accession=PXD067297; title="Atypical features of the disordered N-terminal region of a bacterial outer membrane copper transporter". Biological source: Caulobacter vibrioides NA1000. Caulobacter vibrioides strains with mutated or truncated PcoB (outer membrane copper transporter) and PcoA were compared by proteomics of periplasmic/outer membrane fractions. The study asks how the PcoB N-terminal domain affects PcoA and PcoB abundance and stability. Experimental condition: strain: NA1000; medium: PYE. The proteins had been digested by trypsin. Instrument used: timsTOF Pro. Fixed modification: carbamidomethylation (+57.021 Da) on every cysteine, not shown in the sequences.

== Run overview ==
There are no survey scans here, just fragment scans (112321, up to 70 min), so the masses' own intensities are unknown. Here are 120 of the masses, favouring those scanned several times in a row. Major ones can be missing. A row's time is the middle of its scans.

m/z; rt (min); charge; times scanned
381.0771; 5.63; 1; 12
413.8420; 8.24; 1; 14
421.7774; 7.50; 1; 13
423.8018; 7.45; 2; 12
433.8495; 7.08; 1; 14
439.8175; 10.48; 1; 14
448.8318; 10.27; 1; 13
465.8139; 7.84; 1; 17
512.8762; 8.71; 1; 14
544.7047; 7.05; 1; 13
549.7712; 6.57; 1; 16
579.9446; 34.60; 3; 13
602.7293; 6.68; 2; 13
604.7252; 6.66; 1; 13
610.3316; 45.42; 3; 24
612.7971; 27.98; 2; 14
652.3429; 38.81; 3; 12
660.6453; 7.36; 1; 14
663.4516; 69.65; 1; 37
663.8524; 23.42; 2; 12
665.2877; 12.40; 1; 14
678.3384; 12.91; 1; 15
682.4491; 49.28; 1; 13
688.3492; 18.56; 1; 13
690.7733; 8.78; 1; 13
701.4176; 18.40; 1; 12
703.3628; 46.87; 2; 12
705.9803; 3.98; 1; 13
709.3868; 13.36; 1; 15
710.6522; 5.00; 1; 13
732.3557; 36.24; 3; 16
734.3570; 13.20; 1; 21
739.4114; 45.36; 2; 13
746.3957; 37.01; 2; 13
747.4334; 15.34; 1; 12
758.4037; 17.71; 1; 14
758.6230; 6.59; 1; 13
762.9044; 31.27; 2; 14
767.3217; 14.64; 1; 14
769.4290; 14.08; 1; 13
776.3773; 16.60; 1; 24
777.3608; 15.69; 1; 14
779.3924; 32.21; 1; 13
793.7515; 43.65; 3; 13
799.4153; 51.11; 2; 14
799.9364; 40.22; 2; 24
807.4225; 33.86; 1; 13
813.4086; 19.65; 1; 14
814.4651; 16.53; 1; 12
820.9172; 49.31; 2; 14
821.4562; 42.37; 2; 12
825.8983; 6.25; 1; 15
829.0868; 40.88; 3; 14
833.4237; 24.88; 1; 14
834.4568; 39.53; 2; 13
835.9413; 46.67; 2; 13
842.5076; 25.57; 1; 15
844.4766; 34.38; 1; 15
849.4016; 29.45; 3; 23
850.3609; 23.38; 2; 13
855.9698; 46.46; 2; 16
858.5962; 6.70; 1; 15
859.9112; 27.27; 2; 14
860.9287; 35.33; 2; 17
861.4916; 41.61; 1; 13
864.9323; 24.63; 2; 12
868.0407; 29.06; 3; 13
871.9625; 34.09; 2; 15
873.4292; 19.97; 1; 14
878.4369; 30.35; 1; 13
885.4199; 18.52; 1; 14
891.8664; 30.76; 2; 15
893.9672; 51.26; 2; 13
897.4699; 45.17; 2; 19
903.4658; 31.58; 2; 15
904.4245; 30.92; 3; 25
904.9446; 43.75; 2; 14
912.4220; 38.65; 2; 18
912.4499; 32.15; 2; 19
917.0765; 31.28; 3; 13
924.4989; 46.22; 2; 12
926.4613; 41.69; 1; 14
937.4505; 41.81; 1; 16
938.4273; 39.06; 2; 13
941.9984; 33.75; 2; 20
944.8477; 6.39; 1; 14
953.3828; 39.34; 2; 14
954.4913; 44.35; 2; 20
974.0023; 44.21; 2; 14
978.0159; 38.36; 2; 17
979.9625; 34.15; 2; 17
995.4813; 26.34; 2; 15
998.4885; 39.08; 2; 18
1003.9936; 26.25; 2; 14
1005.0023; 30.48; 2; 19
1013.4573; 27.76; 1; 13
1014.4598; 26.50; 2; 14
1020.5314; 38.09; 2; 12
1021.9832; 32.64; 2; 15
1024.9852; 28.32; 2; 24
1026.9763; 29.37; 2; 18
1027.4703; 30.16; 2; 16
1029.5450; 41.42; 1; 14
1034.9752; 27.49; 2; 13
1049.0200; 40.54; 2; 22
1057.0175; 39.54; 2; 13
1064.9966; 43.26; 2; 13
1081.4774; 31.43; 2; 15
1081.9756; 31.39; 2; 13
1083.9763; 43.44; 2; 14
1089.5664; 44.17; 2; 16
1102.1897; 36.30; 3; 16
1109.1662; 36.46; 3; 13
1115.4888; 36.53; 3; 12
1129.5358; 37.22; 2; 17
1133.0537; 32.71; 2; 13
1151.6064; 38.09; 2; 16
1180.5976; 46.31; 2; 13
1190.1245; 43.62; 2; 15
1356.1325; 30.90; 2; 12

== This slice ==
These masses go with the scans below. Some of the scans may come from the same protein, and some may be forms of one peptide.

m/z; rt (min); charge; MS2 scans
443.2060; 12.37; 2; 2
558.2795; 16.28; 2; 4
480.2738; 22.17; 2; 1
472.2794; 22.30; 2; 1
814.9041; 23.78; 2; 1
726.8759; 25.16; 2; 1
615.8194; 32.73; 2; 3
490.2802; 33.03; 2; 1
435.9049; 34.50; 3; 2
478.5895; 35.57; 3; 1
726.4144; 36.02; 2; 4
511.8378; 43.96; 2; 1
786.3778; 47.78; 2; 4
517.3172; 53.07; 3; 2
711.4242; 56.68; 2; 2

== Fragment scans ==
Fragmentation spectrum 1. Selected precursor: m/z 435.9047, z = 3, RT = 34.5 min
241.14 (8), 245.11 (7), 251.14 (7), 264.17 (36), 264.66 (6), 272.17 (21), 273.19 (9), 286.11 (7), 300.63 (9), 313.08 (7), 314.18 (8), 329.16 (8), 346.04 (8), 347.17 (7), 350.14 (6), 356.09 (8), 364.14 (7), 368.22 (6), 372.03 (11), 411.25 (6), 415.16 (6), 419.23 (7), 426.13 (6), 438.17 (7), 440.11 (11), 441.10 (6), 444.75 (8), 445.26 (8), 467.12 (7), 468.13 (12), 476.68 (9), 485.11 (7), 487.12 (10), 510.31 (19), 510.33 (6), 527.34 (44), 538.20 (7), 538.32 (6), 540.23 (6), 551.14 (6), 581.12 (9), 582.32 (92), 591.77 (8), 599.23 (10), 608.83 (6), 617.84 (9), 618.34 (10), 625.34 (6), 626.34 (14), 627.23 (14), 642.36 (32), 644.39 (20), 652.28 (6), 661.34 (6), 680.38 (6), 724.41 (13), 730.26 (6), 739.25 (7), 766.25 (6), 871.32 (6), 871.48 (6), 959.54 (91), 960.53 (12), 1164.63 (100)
Annotation: y2 +PR 272.17, y4 +VR 527.34, y4^2 264.17, y5 +D 642.36, y7^2 +FV 444.75, y8 +A 959.54, y10^2 +GF 582.32, y11^2 +A 617.84, b4 347.17, y3-NH3 411.25, y4-NH3 510.31, y5-NH3 625.34, y6-NH3 724.41, y7-NH3 871.48, y11-H2O^2 608.83, b4-H2O 329.16, y11^2+i 618.34
Candidate peptides:
1. AAGFAFVDVRPR (99%)

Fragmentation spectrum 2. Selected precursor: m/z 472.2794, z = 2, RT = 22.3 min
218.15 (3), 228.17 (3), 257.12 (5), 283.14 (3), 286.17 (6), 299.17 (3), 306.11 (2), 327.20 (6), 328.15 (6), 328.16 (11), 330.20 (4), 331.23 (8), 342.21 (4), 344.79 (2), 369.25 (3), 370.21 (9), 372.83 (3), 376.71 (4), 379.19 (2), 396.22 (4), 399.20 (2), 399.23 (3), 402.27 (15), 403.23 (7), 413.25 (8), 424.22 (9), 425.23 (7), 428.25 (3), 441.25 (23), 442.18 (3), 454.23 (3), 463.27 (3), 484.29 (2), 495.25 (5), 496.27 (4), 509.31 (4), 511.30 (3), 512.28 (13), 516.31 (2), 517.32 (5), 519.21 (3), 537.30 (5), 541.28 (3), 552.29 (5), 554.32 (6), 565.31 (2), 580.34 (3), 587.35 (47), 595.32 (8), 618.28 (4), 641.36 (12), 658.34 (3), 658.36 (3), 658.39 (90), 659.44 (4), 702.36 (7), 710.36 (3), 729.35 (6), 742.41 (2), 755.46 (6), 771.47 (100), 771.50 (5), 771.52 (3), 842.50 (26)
Annotation: y2 +AK 218.15, y3 +I 331.23, y4 +A 402.27, y6 +NA 587.35, y7 +A 658.39, y8 +L 771.47, y9 +A 842.50, b3 +TAL 286.17, y7-NH3 641.36, y9-NH3^2 413.25, b5-NH3 454.23, b7-H2O 595.32, p-H2O^2 463.27, int(ANA) 257.12, int(AAIA) 327.20, int(ANAA) 328.16, int(ALAN) 370.21
Candidate peptides:
1. TALANAAIAK (99%)

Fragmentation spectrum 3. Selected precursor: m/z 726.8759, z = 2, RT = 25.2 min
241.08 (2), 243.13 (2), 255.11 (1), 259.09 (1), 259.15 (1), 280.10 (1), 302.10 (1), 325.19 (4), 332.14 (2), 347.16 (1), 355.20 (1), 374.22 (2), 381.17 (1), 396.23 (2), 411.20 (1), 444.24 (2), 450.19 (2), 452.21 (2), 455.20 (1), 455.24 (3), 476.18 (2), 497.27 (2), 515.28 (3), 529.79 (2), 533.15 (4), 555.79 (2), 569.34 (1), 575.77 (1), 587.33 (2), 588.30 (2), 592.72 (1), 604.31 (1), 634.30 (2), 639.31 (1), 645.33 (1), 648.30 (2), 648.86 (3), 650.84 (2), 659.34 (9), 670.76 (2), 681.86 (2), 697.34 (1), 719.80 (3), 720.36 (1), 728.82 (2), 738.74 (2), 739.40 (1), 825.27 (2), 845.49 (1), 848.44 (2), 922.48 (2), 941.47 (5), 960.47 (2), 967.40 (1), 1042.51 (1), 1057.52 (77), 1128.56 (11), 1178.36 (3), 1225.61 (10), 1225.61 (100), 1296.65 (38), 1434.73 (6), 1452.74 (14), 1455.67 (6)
Annotation: y4 374.22, y6 +VD 588.30, y7 +A 659.34, y10 +DSV 960.47, y11 +P 1057.52, y12 +A 1128.56, y13 +P 1225.61, y14 +A 1296.65, b4 325.19, b5 +A 396.23, y13-H2O^2 604.31, p 1452.74, int(PAPD) 381.17
Candidate peptides:
1. GVAPAPDSVAVDAGAR (99%)

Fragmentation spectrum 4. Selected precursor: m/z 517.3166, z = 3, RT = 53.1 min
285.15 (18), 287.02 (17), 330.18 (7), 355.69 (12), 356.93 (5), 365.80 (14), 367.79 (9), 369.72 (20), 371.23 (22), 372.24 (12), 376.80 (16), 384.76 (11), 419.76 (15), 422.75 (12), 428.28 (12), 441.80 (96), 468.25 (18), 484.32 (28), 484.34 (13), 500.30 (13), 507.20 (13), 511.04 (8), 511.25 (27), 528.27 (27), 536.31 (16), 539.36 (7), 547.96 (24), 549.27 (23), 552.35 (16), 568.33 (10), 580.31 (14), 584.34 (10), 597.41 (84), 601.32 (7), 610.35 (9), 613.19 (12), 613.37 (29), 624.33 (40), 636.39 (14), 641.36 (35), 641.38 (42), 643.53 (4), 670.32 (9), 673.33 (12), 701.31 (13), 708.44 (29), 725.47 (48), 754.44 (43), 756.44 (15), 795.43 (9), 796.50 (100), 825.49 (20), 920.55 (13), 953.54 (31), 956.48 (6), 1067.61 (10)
Annotation: y4 484.32, y5 +I 597.41, y6 +Q 725.47, y7 +A 796.50, b5 528.27, b6 +L 641.36, b7 +L 754.44, b8 +A 825.49, b9 +Q 953.54, y6-NH3 708.44, b5-NH3 511.25, b6-NH3 624.33, int(GNL) 285.15
Candidate peptides:
1. KLDGNLLAQILPVR (90%)

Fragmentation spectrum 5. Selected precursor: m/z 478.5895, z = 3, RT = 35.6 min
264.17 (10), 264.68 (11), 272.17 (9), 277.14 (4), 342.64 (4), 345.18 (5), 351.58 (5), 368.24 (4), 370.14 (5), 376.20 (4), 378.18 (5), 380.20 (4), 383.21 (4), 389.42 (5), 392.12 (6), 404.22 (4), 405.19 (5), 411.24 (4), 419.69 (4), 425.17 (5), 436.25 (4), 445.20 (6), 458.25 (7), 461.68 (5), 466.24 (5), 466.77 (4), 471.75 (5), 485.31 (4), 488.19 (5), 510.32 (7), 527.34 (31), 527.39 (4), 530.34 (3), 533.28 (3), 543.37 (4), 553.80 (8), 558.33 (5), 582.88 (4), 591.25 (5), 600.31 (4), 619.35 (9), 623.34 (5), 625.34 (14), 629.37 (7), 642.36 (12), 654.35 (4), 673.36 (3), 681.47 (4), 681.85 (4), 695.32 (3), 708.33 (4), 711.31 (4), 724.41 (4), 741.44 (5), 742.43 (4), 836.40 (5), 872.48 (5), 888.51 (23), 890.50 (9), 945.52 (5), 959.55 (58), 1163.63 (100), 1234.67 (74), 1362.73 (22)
Relative to scan 1, the neutral mass is about 128.05 Da heavier. Shared peaks include that scan's y2, y4, y4^2, y5 and y8.
Annotation: y2 +PR 272.17, y4 +VR 527.34, y4^2 264.17, y5 +D 642.36, y6 +V 741.44, y7 +F 888.51, y8 +A 959.55, y9^2 +F 553.80, y10 +G 1163.63, y11 +A 1234.67, y13 +GA 1362.73, y4-NH3 510.32, y5-NH3 625.34, y6-NH3 724.41, y7-NH3^2 436.25, y8-NH3^2 471.75, y13-NH3^2 673.36
Candidate peptides:
1. AGAAGFAFVDVRPR (99%)

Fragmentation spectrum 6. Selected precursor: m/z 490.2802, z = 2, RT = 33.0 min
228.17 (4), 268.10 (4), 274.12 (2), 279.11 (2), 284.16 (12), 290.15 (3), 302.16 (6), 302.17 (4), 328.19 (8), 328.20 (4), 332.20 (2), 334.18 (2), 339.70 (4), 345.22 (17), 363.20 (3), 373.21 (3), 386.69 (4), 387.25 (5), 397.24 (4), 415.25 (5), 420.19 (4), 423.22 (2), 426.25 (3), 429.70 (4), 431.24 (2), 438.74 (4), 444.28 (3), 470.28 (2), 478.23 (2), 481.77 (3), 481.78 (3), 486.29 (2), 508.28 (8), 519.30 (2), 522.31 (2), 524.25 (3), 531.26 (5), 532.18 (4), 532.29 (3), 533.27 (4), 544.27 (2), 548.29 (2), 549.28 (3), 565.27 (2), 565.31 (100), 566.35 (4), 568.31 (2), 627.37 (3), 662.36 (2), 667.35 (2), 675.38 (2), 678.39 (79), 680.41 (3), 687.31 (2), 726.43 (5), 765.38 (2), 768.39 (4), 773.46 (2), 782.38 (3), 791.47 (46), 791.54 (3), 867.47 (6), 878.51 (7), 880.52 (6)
Annotation: y3 +GLR 345.22, y4 +Y 508.28, y5 +G 565.31, y6 +I 678.39, y6^2 339.70, y7 +L 791.47, y8 +S 878.51, b3 +TSL 302.17, b4 +I 415.25, y3-NH3 328.20, y5-NH3 548.29, b3-H2O 284.16, b4-H2O 397.24, p-NH3^2 481.77
Candidate peptides:
1. TSLIGYGLR (99%)

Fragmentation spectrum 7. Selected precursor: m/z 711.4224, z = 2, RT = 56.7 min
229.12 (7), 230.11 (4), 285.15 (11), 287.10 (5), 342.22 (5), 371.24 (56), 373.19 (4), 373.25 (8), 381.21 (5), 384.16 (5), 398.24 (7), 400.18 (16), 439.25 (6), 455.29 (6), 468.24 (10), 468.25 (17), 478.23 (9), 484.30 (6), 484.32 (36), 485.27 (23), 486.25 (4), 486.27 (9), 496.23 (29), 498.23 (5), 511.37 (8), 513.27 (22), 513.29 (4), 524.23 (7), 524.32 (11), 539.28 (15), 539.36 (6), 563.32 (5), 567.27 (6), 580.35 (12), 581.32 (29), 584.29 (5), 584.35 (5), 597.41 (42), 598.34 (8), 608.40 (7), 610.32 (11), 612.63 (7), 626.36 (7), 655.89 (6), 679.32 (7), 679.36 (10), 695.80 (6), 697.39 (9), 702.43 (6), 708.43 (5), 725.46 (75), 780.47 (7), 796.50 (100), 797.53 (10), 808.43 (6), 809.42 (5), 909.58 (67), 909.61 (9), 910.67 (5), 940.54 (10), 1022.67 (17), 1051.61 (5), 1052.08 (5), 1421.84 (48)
Compared with scan 4, this peptide measures about 128.10 Da lighter. Shared peaks include that scan's y4, y5, y6 and y7. Shifted by that mass: scan 4's b5 to 400.18 (b4 here), b6 to 513.27 (b5 here), b8 to 697.39 (b7 here).
Annotation: y3 +PVR 371.24, y4 +L 484.32, y5 +I 597.41, y6 +Q 725.46, y7 +A 796.50, y8 +L 909.58, y8^2 455.29, y9 +L 1022.67, b2 +LD 229.12, b4 +GN 400.18, b5 +L 513.27, b7 +LA 697.39, b10 +QIL 1051.61, y6-NH3 708.43, b5-NH3 496.23, b8-NH3 808.43, a5 485.27, p-H2O^2 702.43, p 1421.84, int(GNL) 285.15, int(DGN) 287.10, int(GNLL) 398.24
Candidate peptides:
1. LDGNLLAQILPVR (99%)

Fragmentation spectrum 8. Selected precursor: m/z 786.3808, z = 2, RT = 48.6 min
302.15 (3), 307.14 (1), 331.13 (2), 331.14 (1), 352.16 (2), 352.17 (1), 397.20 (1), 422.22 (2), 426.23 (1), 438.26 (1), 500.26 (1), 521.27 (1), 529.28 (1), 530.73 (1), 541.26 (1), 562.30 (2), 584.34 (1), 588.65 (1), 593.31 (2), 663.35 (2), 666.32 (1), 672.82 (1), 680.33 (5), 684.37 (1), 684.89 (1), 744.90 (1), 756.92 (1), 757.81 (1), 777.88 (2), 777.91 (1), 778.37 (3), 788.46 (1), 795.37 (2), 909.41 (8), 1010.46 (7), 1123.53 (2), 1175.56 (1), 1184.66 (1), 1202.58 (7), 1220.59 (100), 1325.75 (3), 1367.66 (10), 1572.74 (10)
Annotation: y5 593.31, y6 +S 680.33, y7 +D 795.37, y8 +N 909.41, y9 +T 1010.46, y10 +L 1123.53, y11 +P 1220.59, y12 +F 1367.66, b3 +FGF 352.17, b5 +PL 562.30, b6 +T 663.35, y11-H2O 1202.58, p-NH3^2 777.88
Candidate peptides:
1. FGFPLTNDSSMSLR (99%)

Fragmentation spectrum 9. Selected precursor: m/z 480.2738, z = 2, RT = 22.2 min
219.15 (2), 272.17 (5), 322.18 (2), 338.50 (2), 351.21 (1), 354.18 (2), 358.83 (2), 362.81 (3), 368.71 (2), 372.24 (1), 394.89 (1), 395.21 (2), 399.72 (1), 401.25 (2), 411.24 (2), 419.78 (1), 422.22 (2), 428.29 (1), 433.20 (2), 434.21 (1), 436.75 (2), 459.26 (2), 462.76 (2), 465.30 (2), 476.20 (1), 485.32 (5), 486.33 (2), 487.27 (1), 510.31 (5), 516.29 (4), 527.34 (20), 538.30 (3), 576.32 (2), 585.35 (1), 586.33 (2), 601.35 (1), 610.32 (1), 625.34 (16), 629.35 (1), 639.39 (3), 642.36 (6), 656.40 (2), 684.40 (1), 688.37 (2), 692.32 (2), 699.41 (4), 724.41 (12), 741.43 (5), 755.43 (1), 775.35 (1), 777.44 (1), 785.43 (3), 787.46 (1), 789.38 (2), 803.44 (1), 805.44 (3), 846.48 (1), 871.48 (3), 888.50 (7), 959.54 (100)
Compared with scan 1, this peptide measures about 346.16 Da lighter. Recurring here: that scan's y2, y4 and y5.
Annotation: y2 +PR 272.17, y4 +VR 527.34, y5 +D 642.36, y6 +V 741.43, y7 +F 888.50, b4 433.20, b6 +VR 688.37, b7 +P 785.43, y3-NH3 411.24, y4-NH3 510.31, y5-NH3 625.34, y6-NH3 724.41, y7-NH3 871.48
Candidate peptides:
1. AFVDVRPR (99%)

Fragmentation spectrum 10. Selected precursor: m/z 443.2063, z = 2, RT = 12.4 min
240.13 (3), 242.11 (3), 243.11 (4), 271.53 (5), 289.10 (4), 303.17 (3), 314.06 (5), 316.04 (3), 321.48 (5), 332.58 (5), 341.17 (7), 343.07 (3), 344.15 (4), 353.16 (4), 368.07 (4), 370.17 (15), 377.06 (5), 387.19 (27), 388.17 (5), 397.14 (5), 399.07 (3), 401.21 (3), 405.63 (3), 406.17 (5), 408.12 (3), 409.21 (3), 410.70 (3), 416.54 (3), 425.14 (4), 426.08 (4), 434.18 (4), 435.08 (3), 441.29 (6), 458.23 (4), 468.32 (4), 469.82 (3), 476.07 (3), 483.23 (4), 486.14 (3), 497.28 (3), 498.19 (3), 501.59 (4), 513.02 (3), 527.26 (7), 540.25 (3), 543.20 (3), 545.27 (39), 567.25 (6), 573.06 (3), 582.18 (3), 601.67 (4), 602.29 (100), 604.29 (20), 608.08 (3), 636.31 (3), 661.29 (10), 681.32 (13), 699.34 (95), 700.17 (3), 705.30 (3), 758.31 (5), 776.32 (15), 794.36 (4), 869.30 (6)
Annotation: y3 +PDR 387.19, y4 +A 458.23, y5 +S 545.27, y6 +G 602.29, y7 +P 699.34, y3-NH3 370.17, y5-H2O 527.26, y7-H2O 681.32, y7-H2O^2 341.17, int(PGS) 242.11
Candidate peptides:
1. DAPGSAPDR (99%)

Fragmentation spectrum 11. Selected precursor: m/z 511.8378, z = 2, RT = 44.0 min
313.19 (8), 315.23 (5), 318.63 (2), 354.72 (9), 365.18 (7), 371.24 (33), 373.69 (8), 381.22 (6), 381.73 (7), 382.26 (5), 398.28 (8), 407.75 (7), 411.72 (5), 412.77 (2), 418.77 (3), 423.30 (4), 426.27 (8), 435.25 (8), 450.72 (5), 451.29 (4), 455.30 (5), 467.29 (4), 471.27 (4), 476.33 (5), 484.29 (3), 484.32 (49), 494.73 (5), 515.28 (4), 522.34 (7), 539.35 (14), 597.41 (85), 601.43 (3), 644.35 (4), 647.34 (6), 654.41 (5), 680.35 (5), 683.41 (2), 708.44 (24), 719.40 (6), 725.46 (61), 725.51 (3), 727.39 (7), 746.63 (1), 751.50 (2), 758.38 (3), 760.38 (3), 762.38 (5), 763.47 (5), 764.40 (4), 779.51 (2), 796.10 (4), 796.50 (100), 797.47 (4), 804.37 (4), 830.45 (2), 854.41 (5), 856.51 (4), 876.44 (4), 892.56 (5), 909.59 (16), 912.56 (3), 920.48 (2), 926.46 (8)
Relative to scan 7, this peptide measures about 399.17 Da lighter. The peaks in common include that scan's y3, y4, y5, y6, y7 and y8.
Annotation: y3 +PVR 371.24, y4 +L 484.32, y5 +I 597.41, y6 +Q 725.46, y7 +A 796.50, y8 +L 909.59, b4 426.27, b5 +I 539.35, y4-NH3 467.29, y6-NH3 708.44, y6-NH3^2 354.72, y8-NH3 892.56, a4 398.28, int(ILPV) 423.30
Candidate peptides:
1. LLAQILPVR (99%)

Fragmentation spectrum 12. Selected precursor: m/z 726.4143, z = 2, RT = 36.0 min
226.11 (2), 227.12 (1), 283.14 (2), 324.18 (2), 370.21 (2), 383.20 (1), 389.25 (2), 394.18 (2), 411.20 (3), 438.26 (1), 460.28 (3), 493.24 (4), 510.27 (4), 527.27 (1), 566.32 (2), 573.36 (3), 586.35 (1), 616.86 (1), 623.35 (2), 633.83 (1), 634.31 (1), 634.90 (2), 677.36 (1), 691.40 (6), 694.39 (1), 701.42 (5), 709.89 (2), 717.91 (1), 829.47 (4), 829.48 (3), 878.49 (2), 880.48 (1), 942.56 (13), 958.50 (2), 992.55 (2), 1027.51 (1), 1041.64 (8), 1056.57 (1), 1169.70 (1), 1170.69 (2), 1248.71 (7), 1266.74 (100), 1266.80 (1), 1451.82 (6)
Annotation: y3 +IEK 389.25, y4 +A 460.28, y5 +L 573.36, y6 +Q 701.42, y7 +Q 829.48, y8 +L 942.56, y9 +V 1041.64, y10 +Q 1169.70, y11 +P 1266.74, b3 +ANP 283.14, b4 +Q 411.20, b5 +V 510.27, b6 +L 623.35, b9 +QQL 992.55, y11-H2O 1248.71, b4-NH3 394.18, b5-NH3 493.24, a4 383.20, p-NH3^2 717.91, p 1451.82, int(LQQ) 370.21, int(PQVLQQ) 694.39
Candidate peptides:
1. ANPQVLQQLAIEK (99%)

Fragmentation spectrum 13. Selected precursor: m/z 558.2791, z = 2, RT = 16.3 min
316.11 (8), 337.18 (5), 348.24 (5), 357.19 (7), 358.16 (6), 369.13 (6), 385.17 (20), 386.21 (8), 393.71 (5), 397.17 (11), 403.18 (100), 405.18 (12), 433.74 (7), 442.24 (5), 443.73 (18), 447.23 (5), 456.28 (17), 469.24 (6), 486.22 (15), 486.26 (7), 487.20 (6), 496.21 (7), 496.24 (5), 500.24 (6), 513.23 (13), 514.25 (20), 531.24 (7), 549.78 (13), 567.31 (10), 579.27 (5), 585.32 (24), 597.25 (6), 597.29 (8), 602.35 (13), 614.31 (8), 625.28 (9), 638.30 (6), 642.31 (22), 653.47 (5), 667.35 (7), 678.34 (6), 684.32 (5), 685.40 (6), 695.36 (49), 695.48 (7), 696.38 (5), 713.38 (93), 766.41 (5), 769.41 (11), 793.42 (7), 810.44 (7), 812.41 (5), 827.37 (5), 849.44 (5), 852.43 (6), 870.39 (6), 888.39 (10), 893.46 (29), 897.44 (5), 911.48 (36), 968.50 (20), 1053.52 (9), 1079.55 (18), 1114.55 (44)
Annotation: y4 403.18, y5 +Q 531.24, y8 +VEE 888.39, b4 456.28, b5 +E 585.32, b6 +Q 713.38, b7 +P 810.44, b8 +T 911.48, b9 +G 968.50, y4-H2O 385.17, y5-H2O 513.23, y8-H2O 870.39, b5-H2O 567.31, b7-NH3 793.42, b8-H2O 893.46, b8-H2O^2 447.23, int(VEE) 358.16, int(VEEQ) 486.22, int(KVEE) 486.26
Candidate peptides:
1. VKVEEQPTGE (99%)

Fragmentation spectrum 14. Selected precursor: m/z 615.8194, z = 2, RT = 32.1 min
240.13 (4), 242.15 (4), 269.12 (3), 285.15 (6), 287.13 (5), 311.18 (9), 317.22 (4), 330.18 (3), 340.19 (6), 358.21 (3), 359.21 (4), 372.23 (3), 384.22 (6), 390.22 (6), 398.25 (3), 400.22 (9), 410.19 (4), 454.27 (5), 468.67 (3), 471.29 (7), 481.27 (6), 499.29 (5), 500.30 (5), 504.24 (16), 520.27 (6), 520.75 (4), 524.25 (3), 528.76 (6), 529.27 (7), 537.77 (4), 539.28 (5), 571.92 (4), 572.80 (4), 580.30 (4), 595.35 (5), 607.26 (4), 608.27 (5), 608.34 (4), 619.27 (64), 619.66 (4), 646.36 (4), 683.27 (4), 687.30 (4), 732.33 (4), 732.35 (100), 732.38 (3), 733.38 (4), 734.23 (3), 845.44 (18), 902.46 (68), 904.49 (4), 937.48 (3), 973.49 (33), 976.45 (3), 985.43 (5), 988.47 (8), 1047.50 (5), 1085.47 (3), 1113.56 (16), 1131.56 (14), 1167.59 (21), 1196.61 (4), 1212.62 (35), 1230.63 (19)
Annotation: y4 504.24, y5 +D 619.27, y6 +L 732.35, y7 +L 845.44, y8 +G 902.46, y9 +A 973.49, y10^2 +T 537.77, y11 +G 1131.56, b6 499.29, y10-H2O^2 528.76, y10-NH3^2 529.27, y11-H2O 1113.56, b3-H2O 240.13, b4-H2O 311.18, b6-H2O 481.27, p 1230.63, int(AGL) 242.15, int(GTAG) 287.13
Candidate peptides:
1. VGTAGLLDDVDR (99%)

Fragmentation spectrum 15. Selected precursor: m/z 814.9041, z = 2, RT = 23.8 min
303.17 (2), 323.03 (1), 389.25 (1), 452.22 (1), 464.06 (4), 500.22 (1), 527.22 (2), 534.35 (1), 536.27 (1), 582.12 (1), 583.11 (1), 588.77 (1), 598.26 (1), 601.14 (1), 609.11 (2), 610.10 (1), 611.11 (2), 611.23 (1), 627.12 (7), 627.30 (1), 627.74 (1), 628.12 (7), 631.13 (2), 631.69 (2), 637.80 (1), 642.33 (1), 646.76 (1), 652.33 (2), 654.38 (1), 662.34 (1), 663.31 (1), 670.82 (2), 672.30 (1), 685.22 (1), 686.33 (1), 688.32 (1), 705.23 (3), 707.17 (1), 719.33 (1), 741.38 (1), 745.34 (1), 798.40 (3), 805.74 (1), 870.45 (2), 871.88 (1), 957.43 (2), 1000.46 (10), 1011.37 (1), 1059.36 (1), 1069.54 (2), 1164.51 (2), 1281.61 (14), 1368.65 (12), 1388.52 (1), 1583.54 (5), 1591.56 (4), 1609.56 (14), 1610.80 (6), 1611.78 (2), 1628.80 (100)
Annotation: y3 +ITR 389.25, y5 +HQ 654.38, y7 +DT 870.45, y9 +QA 1069.54, y11 +PD 1281.61, y12 +S 1368.65, y13^2 +L 741.38, b6 688.32, b9-H2O 957.43, b13-NH3^2 719.33, p 1628.80
Candidate peptides:
1. FLSPDQADTHQITR (90%)

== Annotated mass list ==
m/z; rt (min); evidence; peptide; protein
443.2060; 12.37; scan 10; DAPGSAPDR; bamA
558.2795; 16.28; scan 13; VKVEEQPTGE; bamA
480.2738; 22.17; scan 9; AFVDVRPR; bamA
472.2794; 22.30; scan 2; TALANAAIAK; Stomatin/prohibitin-related protein (A0A0H3CA87)
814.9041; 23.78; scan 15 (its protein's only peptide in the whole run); FLSPDQADTHQITR; ftsW (rests on one peptide)
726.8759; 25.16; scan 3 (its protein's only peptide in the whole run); GVAPAPDSVAVDAGAR; TIGR02301 family protein (A0A0H3CF25) (rests on one peptide)
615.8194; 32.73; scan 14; VGTAGLLDDVDR; bamA
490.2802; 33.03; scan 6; TSLIGYGLR; bamA
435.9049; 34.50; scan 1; AAGFAFVDVRPR; bamA
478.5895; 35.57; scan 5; AGAAGFAFVDVRPR; bamA
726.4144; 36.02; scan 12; ANPQVLQQLAIEK; Stomatin/prohibitin-related protein (A0A0H3CA87)
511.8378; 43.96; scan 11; LLAQILPVR; bamA
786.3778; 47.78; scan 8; FGFPLTNDSSMSLR; bamA
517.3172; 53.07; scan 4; KLDGNLLAQILPVR; bamA
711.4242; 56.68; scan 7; LDGNLLAQILPVR; bamA

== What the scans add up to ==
- Scans 1, 4, 5, 6, 7, 8, 9, 10, 11, 13 and 14: 11 peptides of Outer membrane protein assembly factor BamA (bamA, A0A0H3C9L0). These scans cover residues 294-307, 328-341, 418-426, 431-440, 528-541, 574-582 and 714-725 of its 787 residues.
- Scans 2 and 12: 2 peptides of Stomatin/prohibitin-related protein (CCNA_02619, A0A0H3CA87). These scans cover residues 244-253 and 270-282 of its 301 residues.